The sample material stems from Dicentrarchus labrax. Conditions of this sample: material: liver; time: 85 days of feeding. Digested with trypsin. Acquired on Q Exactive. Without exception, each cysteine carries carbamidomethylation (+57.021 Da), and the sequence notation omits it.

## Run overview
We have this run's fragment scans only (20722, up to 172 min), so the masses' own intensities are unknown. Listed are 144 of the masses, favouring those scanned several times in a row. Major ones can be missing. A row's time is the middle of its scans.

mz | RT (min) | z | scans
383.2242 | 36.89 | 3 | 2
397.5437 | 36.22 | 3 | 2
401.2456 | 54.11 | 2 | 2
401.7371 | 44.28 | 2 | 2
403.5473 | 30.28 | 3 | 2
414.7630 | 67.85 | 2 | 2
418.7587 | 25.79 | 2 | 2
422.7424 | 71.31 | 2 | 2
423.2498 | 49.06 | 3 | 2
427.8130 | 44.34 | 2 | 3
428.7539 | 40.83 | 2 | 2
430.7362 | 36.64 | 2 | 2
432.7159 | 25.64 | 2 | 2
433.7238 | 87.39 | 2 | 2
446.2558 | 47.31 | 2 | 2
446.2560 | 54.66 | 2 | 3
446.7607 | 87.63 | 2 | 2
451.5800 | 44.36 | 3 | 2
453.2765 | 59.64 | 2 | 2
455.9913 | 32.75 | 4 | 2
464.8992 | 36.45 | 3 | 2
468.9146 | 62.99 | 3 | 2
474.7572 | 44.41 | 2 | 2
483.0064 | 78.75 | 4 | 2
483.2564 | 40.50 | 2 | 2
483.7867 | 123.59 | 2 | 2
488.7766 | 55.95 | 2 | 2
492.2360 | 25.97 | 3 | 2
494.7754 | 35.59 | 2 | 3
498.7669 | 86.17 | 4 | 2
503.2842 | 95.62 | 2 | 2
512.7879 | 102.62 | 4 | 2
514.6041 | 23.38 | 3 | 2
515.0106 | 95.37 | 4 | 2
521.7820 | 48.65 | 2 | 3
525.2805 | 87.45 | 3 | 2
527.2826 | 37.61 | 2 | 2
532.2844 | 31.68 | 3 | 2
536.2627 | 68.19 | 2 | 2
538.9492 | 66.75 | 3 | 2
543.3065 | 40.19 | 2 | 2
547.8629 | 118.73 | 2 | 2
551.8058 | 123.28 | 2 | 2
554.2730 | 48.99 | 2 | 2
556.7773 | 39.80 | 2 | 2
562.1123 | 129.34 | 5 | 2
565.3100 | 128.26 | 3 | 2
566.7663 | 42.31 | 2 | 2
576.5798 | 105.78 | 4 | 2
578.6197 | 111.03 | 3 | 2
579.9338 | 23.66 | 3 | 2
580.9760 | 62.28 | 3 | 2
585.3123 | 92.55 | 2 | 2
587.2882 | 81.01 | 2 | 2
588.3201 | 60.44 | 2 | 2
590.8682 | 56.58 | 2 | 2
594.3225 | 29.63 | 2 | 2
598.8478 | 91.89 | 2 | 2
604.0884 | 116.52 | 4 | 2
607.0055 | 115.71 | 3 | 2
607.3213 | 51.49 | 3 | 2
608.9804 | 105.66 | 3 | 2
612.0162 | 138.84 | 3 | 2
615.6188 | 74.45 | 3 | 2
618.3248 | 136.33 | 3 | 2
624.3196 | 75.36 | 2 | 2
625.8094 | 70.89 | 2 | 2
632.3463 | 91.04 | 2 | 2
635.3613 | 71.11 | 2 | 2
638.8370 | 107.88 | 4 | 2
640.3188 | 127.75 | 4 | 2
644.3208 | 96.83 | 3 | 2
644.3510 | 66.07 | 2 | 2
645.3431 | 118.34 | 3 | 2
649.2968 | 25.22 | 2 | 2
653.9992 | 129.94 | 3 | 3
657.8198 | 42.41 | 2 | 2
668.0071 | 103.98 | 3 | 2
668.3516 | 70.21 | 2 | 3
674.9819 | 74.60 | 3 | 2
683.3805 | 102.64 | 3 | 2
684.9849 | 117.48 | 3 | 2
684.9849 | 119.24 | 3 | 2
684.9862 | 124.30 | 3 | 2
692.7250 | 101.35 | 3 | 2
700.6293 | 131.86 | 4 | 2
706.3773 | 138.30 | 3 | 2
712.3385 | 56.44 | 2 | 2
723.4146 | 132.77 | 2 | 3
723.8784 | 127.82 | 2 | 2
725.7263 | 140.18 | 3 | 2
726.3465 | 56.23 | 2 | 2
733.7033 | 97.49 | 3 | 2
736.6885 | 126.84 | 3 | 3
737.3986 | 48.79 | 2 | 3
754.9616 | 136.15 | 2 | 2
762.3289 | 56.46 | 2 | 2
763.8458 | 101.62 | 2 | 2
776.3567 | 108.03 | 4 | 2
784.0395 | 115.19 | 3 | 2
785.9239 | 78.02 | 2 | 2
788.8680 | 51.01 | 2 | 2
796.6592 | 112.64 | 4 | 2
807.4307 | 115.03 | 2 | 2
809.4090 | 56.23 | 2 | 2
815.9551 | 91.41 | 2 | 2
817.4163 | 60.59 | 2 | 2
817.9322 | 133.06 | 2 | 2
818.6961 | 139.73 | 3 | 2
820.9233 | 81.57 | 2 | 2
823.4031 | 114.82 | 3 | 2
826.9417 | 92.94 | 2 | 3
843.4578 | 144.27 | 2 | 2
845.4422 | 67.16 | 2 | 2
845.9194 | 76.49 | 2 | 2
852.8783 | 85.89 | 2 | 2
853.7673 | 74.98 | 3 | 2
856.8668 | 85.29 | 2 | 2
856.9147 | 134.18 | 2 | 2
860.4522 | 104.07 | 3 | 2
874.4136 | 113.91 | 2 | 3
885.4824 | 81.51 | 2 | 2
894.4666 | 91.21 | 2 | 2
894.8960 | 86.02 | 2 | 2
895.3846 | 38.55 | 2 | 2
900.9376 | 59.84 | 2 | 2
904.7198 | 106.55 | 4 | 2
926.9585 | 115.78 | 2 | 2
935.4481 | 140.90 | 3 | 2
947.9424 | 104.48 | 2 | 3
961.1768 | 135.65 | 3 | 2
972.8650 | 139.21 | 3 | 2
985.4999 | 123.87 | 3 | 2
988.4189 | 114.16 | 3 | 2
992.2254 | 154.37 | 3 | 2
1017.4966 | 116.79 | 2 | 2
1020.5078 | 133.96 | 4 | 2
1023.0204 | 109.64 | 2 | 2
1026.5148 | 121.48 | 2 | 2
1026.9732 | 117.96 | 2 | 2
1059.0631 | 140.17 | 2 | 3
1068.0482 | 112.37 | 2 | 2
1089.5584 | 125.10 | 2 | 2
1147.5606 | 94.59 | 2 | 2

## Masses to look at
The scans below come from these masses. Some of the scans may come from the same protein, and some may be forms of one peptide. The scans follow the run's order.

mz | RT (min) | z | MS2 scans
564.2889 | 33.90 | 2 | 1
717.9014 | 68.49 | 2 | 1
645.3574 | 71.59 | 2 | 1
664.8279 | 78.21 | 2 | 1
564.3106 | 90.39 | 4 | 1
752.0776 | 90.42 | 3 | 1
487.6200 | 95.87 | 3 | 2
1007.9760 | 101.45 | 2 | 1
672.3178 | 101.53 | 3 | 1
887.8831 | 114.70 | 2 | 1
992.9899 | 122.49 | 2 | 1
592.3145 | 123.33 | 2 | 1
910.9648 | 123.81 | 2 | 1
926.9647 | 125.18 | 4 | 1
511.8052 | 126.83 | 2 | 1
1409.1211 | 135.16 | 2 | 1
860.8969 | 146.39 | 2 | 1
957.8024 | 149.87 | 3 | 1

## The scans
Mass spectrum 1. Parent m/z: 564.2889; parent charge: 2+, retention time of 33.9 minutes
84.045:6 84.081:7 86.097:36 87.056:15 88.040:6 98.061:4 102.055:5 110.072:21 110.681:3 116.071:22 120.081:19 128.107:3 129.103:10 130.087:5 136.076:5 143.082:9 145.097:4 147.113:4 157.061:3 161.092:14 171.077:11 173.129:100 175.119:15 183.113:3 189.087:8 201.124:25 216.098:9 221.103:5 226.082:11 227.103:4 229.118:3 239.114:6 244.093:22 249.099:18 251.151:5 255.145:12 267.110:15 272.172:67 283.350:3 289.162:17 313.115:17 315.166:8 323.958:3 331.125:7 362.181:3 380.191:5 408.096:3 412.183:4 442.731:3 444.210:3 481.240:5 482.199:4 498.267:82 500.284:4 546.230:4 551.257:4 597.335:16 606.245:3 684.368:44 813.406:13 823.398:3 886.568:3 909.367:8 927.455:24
Fragment assignments: 175.12 y1, 272.17 y2, 498.27 y4, 597.34 y5, 684.37 y6, 813.41 y7, 927.46 y8, 201.12 b2, 315.17 b3, 444.21 b4, 255.15 y2-NH3, 481.24 y4-NH3, 183.11 b2-H2O, 173.13 a2, 216.10 internal NE-CO, 226.08 internal NE-H2O, 227.10 internal PE, 244.09 internal NE, 313.12 internal NES-H2O, 331.13 internal NES, 84.05 E-H2O immonium, 86.10 L/I immonium, 87.06 N immonium, 102.06 E immonium
Candidate peptides: {"SINESVPEPR": "99%"}

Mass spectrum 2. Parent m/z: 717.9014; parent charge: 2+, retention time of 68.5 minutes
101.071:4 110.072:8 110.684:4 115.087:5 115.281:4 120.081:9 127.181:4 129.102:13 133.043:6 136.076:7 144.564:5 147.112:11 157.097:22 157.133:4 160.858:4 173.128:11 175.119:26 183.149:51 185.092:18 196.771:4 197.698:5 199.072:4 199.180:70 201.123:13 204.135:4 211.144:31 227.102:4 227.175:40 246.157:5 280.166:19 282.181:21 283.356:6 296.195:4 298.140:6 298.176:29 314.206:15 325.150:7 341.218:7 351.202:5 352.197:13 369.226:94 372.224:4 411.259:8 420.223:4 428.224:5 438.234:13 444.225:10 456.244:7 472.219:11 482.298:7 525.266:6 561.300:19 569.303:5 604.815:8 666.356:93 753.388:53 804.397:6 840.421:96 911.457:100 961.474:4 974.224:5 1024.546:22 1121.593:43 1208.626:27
Fragment assignments: 175.12 y1, 369.23 y3, 569.30 y5, 666.36 y6, 753.39 y7, 840.42 y8, 911.46 y9, 1024.55 y10, 1121.59 y11, 561.30 y11^2, 1208.63 y12, 604.82 y12^2, 227.18 b2, 314.21 b3, 411.26 b4, 352.20 y3-NH3, 296.20 b3-H2O, 199.18 a2, 157.10 internal SP-CO, 173.13 internal IS-CO, 183.15 internal PL-CO, 185.09 internal SP, 201.12 internal IS, 211.14 internal PL, 227.10 internal EP, 280.17 internal ISP-H2O, 282.18 internal PLA, 298.14 internal PAE, 298.18 internal ISP, 456.24 internal PLASS
Candidate peptides: {"LISPLASSPAEPPR": "99%"}

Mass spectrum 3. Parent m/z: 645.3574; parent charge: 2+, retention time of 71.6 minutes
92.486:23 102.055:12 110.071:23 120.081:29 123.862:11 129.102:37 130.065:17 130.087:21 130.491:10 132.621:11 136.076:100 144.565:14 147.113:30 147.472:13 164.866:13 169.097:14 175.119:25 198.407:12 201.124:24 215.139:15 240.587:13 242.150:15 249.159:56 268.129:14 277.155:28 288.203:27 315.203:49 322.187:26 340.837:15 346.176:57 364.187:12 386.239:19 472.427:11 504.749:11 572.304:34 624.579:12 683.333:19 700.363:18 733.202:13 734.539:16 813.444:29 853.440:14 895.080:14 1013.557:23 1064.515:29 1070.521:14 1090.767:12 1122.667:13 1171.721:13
Fragment assignments: 147.11 y1, 315.20 y3, 386.24 y4, 572.30 y6, 700.36 y7, 813.44 y8, 1013.56 y10, 277.16 b2, 364.19 b3, 129.10 y1-H2O, 130.09 y1-NH3, 201.12 y2-NH3, 683.33 y7-NH3, 346.18 b3-H2O, 249.16 a2, 169.10 internal AP, 242.15 internal LQ, 102.06 E immonium, 136.08 Y immonium
Candidate peptides: {"LYSILQGEAPAK": "99%"}

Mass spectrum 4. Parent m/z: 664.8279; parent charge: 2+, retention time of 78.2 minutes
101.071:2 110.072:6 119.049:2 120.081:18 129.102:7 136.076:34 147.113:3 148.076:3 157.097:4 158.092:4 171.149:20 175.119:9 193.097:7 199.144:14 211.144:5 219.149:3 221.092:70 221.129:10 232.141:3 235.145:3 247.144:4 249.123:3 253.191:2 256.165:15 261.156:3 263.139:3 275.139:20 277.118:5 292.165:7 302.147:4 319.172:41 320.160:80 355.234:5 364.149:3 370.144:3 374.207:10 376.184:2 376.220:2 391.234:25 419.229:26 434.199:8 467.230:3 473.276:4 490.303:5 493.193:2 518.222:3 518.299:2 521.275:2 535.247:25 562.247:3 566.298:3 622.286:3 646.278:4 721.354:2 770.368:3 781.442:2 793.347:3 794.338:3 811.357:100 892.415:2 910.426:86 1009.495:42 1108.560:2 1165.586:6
Fragment assignments: 175.12 y1, 232.14 y2, 319.17 y3, 434.20 y4, 535.25 y5, 811.36 y7, 910.43 y8, 1009.50 y9, 1108.56 y10, 1165.59 y11, 221.09 b2, 320.16 b3, 419.23 b4, 518.30 b5, 158.09 y1-NH3, 518.22 y5-NH3, 646.28 y6-H2O, 793.35 y7-H2O, 794.34 y7-NH3, 892.42 y8-H2O, 302.15 b3-H2O, 193.10 a2, 292.17 a3, 391.23 a4, 490.30 a5, 129.10 internal GV-CO, 157.10 internal GV, 171.15 internal VV-CO, 199.14 internal VV, 219.15 internal VF-CO, 247.14 internal VF, 256.17 internal GVV, 277.12 internal FE, 355.23 internal GVVV, 376.18 internal VFE, 120.08 F immonium, 136.08 Y immonium
Candidate peptides: {"YGVVVFETDSGR": "99%"}
Further peaks fit a co-eluting peptide: TFDEIVMDTQK, charge 2, m/z 663.82; its peaks: 147.11 y1, 249.12 b2, 364.15 b3, 376.22 y3, 493.19 b4, 622.29 y5, 721.35 y6

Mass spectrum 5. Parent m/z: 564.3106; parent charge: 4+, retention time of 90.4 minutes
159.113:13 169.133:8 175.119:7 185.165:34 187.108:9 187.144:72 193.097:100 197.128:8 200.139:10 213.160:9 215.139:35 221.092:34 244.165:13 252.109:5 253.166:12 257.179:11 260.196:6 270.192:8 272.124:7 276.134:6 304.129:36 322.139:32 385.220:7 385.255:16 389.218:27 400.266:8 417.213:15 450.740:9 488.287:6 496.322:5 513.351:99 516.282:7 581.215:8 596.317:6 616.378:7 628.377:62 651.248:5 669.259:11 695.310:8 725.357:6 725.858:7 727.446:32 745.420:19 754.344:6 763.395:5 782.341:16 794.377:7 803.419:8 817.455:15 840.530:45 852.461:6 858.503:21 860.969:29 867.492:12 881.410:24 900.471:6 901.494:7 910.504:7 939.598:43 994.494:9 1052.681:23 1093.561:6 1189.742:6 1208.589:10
Fragment assignments: 244.17 y2, 400.27 y3, 513.35 y4, 257.18 y4^2, 628.38 y5, 727.45 y6, 840.53 y7, 939.60 y8, 1052.68 y9, 1189.74 y10, 817.46 y15^2, 860.97 y16^2, 910.50 y17^2, 221.09 b2, 322.14 b3, 496.32 y4-NH3, 852.46 y16-NH3^2, 901.49 y17-H2O^2, 304.13 b3-H2O, 417.21 b4-H2O, 516.28 b5-H2O, 193.10 a2, 159.11 internal VS-CO, 185.17 internal LV-CO, 187.11 internal VS, 187.14 internal TL-CO, 197.13 internal TL-H2O, 213.16 internal LV, 215.14 internal TL, 252.11 internal NH, 270.19 internal LR, 385.22 internal DLR
Candidate peptides: {"GYTLVSGGTDNHLVLVDLRPK": "99%"}

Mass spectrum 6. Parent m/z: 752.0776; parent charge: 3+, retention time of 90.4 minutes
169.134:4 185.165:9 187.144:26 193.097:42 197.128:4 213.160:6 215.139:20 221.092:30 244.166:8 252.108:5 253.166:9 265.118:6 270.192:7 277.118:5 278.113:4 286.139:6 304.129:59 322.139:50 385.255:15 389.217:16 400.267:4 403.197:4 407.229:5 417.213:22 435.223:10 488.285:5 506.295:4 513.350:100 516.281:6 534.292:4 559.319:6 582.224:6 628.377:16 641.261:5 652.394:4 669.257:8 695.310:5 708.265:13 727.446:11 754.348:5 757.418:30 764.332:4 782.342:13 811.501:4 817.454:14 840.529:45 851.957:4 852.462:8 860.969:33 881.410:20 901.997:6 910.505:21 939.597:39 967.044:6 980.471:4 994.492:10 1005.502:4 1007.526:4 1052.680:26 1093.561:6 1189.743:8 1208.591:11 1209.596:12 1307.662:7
Same neutral mass as scan 5, in a different charge state and at about the same time. The peaks in common include that scan's y6, y7, y8, y9, y10, y15^2, y16^2 and y17^2.
Fragment assignments: 244.17 y2, 400.27 y3, 513.35 y4, 628.38 y5, 727.45 y6, 840.53 y7, 939.60 y8, 1052.68 y9, 1189.74 y10, 652.39 y11^2, 817.45 y15^2, 860.97 y16^2, 910.51 y17^2, 967.04 y18^2, 221.09 b2, 322.14 b3, 435.22 b4, 534.29 b5, 851.96 y16-H2O^2, 852.46 y16-NH3^2, 902.00 y17-NH3^2, 304.13 b3-H2O, 417.21 b4-H2O, 516.28 b5-H2O, 193.10 a2, 407.23 a4, 506.30 a5, 185.17 internal LV-CO, 187.14 internal TL-CO, 197.13 internal TL-H2O, 213.16 internal LV, 215.14 internal TL, 252.11 internal NH, 265.12 internal YT, 270.19 internal LR
Candidate peptides: {"GYTLVSGGTDNHLVLVDLRPK": "99%"}

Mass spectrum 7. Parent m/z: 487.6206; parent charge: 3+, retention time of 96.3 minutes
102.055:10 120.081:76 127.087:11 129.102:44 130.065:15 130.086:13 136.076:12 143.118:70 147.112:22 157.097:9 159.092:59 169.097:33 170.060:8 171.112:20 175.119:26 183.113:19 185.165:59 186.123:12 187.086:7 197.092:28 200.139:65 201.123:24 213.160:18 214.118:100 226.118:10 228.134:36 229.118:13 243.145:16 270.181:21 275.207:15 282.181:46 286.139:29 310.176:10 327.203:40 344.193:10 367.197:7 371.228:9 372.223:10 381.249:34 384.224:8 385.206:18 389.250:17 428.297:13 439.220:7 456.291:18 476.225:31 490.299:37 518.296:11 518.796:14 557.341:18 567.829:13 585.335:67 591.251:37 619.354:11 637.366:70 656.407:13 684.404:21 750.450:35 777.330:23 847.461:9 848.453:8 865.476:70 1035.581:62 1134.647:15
Fragment assignments: 147.11 y1, 275.21 y2, 389.25 y3, 490.30 y4, 637.37 y5, 750.45 y6, 865.48 y7, 1035.58 y9, 518.30 y9^2, 1134.65 y10, 567.83 y10^2, 214.12 b2, 327.20 b3, 129.10 y1-H2O, 130.09 y1-NH3, 372.22 y3-NH3, 619.35 y5-H2O, 847.46 y7-H2O, 848.45 y7-NH3, 197.09 b2-NH3, 310.18 b3-NH3, 186.12 a2, 270.18 internal LVG, 286.14 internal GID, 344.19 internal TNK, 384.22 internal NLVG, 385.21 internal VGID, 120.08 F immonium, 518.80 y9^2 isotope
Candidate peptides: {"VNLVGIDIFTNKK": "99%"}

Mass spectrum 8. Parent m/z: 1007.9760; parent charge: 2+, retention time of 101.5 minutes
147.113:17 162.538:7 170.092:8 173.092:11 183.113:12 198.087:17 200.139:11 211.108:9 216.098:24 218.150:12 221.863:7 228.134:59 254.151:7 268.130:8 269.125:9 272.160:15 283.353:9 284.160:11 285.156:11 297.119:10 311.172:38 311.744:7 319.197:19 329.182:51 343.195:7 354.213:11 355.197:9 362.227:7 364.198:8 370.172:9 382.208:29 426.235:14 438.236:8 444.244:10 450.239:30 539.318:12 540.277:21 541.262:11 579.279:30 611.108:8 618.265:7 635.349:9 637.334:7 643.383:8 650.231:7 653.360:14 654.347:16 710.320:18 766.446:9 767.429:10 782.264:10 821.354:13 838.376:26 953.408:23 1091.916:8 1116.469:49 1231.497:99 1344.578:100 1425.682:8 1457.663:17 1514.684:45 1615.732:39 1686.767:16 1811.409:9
Fragment assignments: 147.11 y1, 218.15 y2, 319.20 y3, 450.24 y4, 579.28 y5, 710.32 y6, 838.38 y7, 953.41 y8, 1116.47 y9, 1231.50 y10, 1344.58 y11, 1457.66 y12, 1514.68 y13, 1615.73 y14, 1686.77 y15, 228.13 b2, 329.18 b3, 821.35 y7-NH3, 211.11 b2-NH3, 311.17 b3-H2O, 382.21 b4-H2O, 540.28 b6-H2O, 541.26 b6-NH3, 653.36 b7-H2O, 654.35 b7-NH3, 766.45 b8-H2O, 767.43 b8-NH3, 200.14 a2, 173.09 internal TA, 198.09 internal NT-H2O, 216.10 internal NT, 254.15 internal TGL-H2O, 272.16 internal TGL, 343.20 internal ATGL
Candidate peptides: {"LNTATGLIDYDQMEMTAK": "99%"}

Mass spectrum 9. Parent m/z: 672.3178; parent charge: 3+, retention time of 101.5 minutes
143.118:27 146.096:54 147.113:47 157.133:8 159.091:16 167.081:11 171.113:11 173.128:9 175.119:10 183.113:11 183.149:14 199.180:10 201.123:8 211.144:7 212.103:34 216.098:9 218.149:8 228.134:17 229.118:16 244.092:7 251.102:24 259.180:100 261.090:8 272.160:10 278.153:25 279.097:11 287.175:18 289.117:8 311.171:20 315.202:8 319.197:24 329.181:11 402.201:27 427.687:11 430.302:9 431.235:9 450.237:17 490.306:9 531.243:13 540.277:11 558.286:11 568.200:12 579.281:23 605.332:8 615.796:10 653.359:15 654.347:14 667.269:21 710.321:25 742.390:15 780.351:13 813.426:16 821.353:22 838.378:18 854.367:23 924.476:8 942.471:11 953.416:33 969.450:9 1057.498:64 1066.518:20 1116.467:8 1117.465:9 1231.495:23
The same neutral mass as scan 8, at another charge and at about the same time. Recurring here: that scan's y2, y3, y4, y5, y6, y7, y9 and y10.
Fragment assignments: 147.11 y1, 218.15 y2, 319.20 y3, 450.24 y4, 579.28 y5, 710.32 y6, 838.38 y7, 1116.47 y9, 1231.50 y10, 228.13 b2, 329.18 b3, 558.29 b6, 201.12 y2-NH3, 821.35 y7-NH3, 311.17 b3-H2O, 540.28 b6-H2O, 653.36 b7-H2O, 654.35 b7-NH3, 272.16 internal TGL, 1117.47 y9 isotope
Candidate peptides: {"LNTATGLIDYDQMEMTAK": "99%"}

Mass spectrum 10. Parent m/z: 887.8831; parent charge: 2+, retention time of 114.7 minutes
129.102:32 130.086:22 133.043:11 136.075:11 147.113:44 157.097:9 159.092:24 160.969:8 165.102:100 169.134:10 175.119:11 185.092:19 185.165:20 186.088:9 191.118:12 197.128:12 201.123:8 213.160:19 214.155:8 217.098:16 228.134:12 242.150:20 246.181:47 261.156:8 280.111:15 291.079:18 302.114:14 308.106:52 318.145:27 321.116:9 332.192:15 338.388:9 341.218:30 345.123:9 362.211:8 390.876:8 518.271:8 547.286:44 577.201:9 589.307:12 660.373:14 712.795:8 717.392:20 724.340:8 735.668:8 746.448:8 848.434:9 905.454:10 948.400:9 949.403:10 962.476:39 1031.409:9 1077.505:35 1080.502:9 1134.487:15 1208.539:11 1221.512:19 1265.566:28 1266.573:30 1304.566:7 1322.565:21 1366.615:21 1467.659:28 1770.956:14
Fragment assignments: 147.11 y1, 246.18 y2, 547.29 y4, 660.37 y5, 717.39 y6, 848.43 y7, 905.45 y8, 962.48 y9, 1077.51 y10, 1208.54 y11, 1265.57 y12, 1366.62 y13, 1467.66 y14, 308.11 b2, 129.10 y1-H2O, 130.09 y1-NH3, 280.11 a2, 133.04 C(cam) immonium, 159.09 W immonium, 1266.57 y12 isotope
Candidate peptides: {"FCTTGMDGGMGIWDVK": "99%"}

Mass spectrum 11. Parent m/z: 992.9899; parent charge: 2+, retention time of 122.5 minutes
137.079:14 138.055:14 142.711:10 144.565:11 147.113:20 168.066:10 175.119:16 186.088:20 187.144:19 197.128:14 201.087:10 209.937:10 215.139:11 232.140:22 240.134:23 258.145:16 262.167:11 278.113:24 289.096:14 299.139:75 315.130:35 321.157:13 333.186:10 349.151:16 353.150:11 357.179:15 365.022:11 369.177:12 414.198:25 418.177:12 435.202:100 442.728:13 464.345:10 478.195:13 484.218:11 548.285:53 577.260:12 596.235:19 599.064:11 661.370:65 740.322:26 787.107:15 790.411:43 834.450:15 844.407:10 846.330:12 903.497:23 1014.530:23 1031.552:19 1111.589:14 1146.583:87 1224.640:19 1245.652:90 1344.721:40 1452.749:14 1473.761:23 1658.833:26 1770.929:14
Fragment assignments: 147.11 y1, 435.20 y3, 548.29 y4, 661.37 y5, 790.41 y6, 903.50 y7, 1031.55 y8, 1146.58 y9, 1245.65 y10, 1344.72 y11, 1473.76 y12, 1658.83 y15, 740.32 b7, 258.15 y2-NH3, 418.18 y3-NH3, 1014.53 y8-NH3, 299.14 a2, 186.09 internal GGA, 201.09 internal AE, 278.11 internal YGG, 289.10 internal CQ, 315.13 internal GGAE, 349.15 internal YGGA, 357.18 internal DQI
Candidate peptides: {"YYGGAEVVDQIELLCQK": "99%"}

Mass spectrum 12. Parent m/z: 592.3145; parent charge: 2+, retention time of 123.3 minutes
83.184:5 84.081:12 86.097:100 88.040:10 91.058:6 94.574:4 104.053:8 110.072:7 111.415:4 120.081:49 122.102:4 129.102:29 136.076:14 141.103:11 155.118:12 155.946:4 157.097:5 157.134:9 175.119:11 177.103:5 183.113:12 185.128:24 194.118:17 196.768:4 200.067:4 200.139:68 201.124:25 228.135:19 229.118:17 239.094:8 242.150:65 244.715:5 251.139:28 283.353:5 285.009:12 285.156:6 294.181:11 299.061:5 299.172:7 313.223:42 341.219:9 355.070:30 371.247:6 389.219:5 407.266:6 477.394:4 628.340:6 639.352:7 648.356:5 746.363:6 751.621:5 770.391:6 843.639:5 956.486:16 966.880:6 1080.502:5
Fragment assignments: 294.18 y2, 407.27 y3, 639.35 y5, 770.39 y6, 956.49 y8, 228.14 b2, 129.10 y1-H2O, 200.14 a2, 84.08 K-NH3 immonium, 86.10 L/I immonium, 104.05 M immonium, 120.08 F immonium
Candidate peptides: {"NISVMTMIFK": "99%"}

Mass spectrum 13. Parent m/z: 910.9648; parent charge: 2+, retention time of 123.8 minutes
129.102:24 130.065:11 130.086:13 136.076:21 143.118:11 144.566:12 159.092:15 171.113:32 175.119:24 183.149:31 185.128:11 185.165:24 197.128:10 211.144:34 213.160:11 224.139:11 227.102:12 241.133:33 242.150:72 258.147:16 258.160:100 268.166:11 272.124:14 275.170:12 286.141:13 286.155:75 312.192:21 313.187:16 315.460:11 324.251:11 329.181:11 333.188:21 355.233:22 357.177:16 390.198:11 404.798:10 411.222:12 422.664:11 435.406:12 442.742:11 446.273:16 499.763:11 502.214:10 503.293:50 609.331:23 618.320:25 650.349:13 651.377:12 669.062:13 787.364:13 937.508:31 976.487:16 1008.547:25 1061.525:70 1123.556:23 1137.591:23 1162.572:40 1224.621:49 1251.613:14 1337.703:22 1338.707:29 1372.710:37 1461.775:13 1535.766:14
Fragment assignments: 275.17 y2, 390.20 y3, 650.35 y5, 1061.53 y9, 1162.57 y10, 1372.71 y12, 1535.77 y13, 286.16 b2, 129.10 y1-H2O, 130.09 y1-NH3, 258.15 y2-NH3, 258.16 a2, 312.19 internal PLT, 357.18 internal IDQ, 136.08 Y immonium, 159.09 W immonium
Candidate peptides: {"WVYPLTPEANFIDQK": "99%"}

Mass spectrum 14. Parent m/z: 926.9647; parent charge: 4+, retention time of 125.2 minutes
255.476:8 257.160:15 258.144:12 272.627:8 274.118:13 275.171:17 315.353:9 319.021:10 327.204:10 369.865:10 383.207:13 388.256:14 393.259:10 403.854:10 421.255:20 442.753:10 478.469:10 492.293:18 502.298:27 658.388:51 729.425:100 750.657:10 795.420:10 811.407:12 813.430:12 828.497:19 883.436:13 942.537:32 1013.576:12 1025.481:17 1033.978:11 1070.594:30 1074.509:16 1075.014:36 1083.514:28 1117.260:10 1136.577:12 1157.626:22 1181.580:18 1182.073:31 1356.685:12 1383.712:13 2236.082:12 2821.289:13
Fragment assignments: 275.17 y2, 388.26 y3, 502.30 y4, 658.39 y6, 729.43 y7, 828.50 y8, 942.54 y9, 1013.58 y10, 1070.59 y11, 1157.63 y12, 421.26 b4, 492.29 b5, 813.43 b8, 1383.71 b13, 1033.98 b20^2, 1083.51 b21^2, 1181.58 b23^2, 257.16 y2-H2O, 258.14 y2-NH3, 795.42 b8-H2O, 1074.51 b21-H2O^2, 1075.01 b21-NH3^2, 393.26 a4, 274.12 internal WS, 327.20 internal VNL, 383.21 internal PVW, 1182.07 b23^2 isotope
Candidate peptides: {"LGIHASSFN(+0.98)GWVLGEHGDTSVPVWSGANVAGVNLQK": "75%"}

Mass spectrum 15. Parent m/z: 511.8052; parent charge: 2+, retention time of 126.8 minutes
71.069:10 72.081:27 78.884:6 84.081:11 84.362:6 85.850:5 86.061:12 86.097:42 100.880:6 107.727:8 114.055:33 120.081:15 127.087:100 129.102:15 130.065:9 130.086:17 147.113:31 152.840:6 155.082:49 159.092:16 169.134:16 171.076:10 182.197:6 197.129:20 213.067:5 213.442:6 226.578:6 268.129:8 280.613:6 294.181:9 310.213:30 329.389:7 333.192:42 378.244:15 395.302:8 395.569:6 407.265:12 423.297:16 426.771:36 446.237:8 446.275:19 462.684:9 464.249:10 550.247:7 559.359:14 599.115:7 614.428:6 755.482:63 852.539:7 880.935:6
Fragment assignments: 147.11 y1, 333.19 y2, 446.28 y3, 559.36 y4, 755.48 y6, 378.24 y6^2, 852.54 y7, 426.77 y7^2, 114.06 b1, 171.08 b2, 268.13 b3, 464.25 b5, 129.10 y1-H2O, 130.09 y1-NH3, 446.24 b5-H2O, 86.06 a1, 127.09 internal GP-CO, 155.08 internal GP, 169.13 internal PV-CO, 197.13 internal PV, 294.18 internal PPV, 310.21 internal PVI, 407.27 internal PPVI, 423.30 internal PVII, 72.08 V immonium, 84.08 K-NH3 immonium, 86.10 L/I immonium, 159.09 W immonium
Candidate peptides: {"(+42.01)-AGPPVIIWK": "99%"}

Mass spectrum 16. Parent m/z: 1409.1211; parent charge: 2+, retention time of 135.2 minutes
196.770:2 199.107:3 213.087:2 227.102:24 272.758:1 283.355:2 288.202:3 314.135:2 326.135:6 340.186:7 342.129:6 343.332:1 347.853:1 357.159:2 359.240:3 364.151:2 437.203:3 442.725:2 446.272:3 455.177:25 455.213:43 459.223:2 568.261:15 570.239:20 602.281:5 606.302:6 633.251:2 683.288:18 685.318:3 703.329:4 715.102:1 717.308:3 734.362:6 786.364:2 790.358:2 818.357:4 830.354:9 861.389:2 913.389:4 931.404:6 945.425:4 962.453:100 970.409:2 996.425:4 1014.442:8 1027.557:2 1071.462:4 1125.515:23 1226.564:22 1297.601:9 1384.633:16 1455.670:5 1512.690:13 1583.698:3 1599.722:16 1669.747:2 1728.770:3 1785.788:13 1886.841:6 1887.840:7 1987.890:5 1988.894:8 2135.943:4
Fragment assignments: 288.20 y2, 359.24 y3, 446.27 y4, 606.30 y5, 734.36 y6, 962.45 y8, 1125.52 y9, 1226.56 y10, 1297.60 y11, 1384.63 y12, 1455.67 y13, 1512.69 y14, 1599.72 y15, 1728.77 y16, 1785.79 y17, 1886.84 y18, 1987.89 y19, 326.14 b3, 455.18 b4, 568.26 b5, 683.29 b6, 830.35 b7, 931.40 b8, 945.43 y8-NH3, 913.39 b8-H2O, 1014.44 b9-H2O, 1071.46 b10-H2O, 199.11 internal PE-CO, 213.09 internal DP, 227.10 internal PE, 340.19 internal PEL, 342.13 internal DPE, 357.16 internal PMQ, 364.15 internal DFT, 455.21 internal DPEL, 602.28 internal PELDF, 703.33 internal PELDFT, 1887.84 y18 isotope, 1988.89 y19 isotope
Candidate peptides: {"(+42.01)-ADPELDFTTGESGASATYPMQCSALR": "99%"}

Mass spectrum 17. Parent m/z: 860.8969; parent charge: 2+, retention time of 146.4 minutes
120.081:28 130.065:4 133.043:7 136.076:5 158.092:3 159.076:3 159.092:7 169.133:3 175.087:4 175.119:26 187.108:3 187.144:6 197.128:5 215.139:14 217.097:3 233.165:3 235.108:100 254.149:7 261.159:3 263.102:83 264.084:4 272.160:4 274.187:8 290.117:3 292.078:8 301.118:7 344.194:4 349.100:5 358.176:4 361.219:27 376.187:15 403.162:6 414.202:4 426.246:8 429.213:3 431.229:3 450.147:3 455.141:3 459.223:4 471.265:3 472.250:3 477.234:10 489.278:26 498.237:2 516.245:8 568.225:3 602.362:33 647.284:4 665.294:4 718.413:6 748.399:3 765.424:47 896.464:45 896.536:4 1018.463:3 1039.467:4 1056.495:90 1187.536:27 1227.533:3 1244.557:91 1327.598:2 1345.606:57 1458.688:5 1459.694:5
Fragment assignments: 175.12 y1, 274.19 y2, 361.22 y3, 489.28 y4, 602.36 y5, 765.42 y6, 896.46 y7, 1056.50 y8, 1187.54 y9, 1244.56 y10, 1345.61 y11, 1458.69 y12, 263.10 b2, 376.19 b3, 477.23 b4, 665.29 b6, 158.09 y1-NH3, 344.19 y3-NH3, 471.27 y4-H2O, 472.25 y4-NH3, 748.40 y6-NH3, 1039.47 y8-NH3, 1227.53 y10-NH3, 1327.60 y11-H2O, 358.18 b3-H2O, 459.22 b4-H2O, 516.25 b5-H2O, 647.28 b6-H2O, 235.11 a2, 159.08 internal TG, 187.11 internal SV, 187.14 internal LT-CO, 197.13 internal LT-H2O, 215.14 internal LT, 233.17 internal FL-CO, 254.15 internal LTG-H2O, 261.16 internal FL, 264.08 internal MC-CO, 272.16 internal LTG, 290.12 internal TGM, 292.08 internal MC, 349.10 internal GMC, 450.15 internal TGMC, 455.14 internal CMY, 568.23 internal CMYL, 120.08 F immonium, 133.04 C(cam) immonium, 136.08 Y immonium, 1459.69 y12 isotope
Candidate peptides: {"DFLTGMCMYLQSVR": "99%"}

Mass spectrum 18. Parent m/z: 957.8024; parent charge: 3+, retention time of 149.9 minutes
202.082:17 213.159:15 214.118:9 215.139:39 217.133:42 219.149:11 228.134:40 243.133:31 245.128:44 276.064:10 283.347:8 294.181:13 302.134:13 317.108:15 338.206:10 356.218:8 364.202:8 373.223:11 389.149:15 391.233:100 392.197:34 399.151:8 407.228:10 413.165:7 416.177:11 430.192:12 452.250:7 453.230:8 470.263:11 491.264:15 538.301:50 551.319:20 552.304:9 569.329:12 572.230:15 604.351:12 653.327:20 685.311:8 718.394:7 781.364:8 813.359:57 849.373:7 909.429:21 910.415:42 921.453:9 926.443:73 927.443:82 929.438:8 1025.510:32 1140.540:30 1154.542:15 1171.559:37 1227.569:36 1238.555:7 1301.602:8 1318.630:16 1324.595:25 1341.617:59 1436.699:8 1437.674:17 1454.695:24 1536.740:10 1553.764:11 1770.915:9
Fragment assignments: 294.18 y2, 391.23 y3, 538.30 y4, 653.33 y5, 813.36 y6, 926.44 y7, 1025.51 y8, 1140.54 y9, 1227.57 y10, 1341.62 y11, 1454.70 y12, 1553.76 y13, 243.13 b2, 356.22 b3, 470.26 b4, 569.33 b5, 927.44 b8, 1171.56 b10, 1318.63 b11, 373.22 y3-H2O, 1324.60 y11-NH3, 1437.67 y12-NH3, 1536.74 y13-NH3, 338.21 b3-H2O, 452.25 b4-H2O, 453.23 b4-NH3, 551.32 b5-H2O, 552.30 b5-NH3, 781.36 b7-NH3, 909.43 b8-H2O, 910.42 b8-NH3, 1154.54 b10-NH3, 1301.60 b11-NH3, 215.14 a2, 202.08 internal NS, 213.16 internal VL, 214.12 internal NV, 217.13 internal PF-CO, 228.13 internal LN, 245.13 internal PF, 276.06 internal CD, 302.13 internal SDV, 317.11 internal NSD, 389.15 internal ICD, 392.20 internal PFF, 416.18 internal NSDV, 430.19 internal LNSD, 491.26 internal PFFV, 604.35 internal PFFVL, 718.39 internal PFFVLN
Candidate peptides: {"ELLNVDNEPFFVLNSDVICDFPFK": "99%"}

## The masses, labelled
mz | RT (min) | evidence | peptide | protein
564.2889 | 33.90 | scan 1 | SINESVPEPR | gmppb
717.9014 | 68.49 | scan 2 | LISPLASSPAEPPR | ldhba
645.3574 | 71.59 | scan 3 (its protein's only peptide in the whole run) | LYSILQGEAPAK | u2surp (rests on one peptide)
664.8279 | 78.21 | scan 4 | YGVVVFETDSGR | gmppb
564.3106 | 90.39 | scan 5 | GYTLVSGGTDNHLVLVDLRPK | SHMT2
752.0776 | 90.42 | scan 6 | GYTLVSGGTDNHLVLVDLRPK | SHMT2
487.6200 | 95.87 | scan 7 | VNLVGIDIFTNKK | Eukaryotic translation initiation factor 5A (A0A8C4F0L8)
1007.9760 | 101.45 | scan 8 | LNTATGLIDYDQMEMTAK | SHMT2
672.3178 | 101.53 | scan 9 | LNTATGLIDYDQMEMTAK | SHMT2
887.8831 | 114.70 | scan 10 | FCTTGMDGGMGIWDVK | Actin-related protein 2/3 complex subunit (A0A8C4H733)
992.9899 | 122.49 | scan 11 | YYGGAEVVDQIELLCQK | SHMT2
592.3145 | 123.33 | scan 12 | NISVMTMIFK | eif2b5
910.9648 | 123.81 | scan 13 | WVYPLTPEANFIDQK | eif2b5
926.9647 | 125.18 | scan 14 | LGIHASSFN(+0.98)GWVLGEHGDTSVPVWSGANVAGVNLQK (uncertain) | ldhba, if the peptide is right
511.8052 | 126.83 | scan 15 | (+42.01)-AGPPVIIWK | CRYM
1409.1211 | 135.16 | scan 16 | (+42.01)-ADPELDFTTGESGASATYPMQCSALR | Eukaryotic translation initiation factor 5A (A0A8C4F0L8)
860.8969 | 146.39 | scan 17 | DFLTGMCMYLQSVR | gmppb
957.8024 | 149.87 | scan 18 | ELLNVDNEPFFVLNSDVICDFPFK | gmppb

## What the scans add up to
- Scans 1, 4, 17 and 18: 4 peptides of mannose-1-phosphate guanylyltransferase (gmppb, A0A8C4GGE3). These scans cover residues 97-120, 146-157, 226-239 and 350-359 of its 362 residues.
- Scans 5, 6, 8, 9 and 11: 3 peptides of Serine hydroxymethyltransferase (SHMT2, E6ZF77). These scans cover residues 115-131, 207-224 and 378-398 of its 513 residues.
- Scans 7 and 16: 2 peptides of Eukaryotic translation initiation factor 5A (A0A8C4F0L8). These scans cover residues 2-27 and 57-69 of its 137 residues.
- Scans 12 and 13: 2 peptides of Translation initiation factor eIF2B subunit epsilon (eif2b5, A0A8C4I913). These scans cover residues 179-188 and 319-333 of its 723 residues.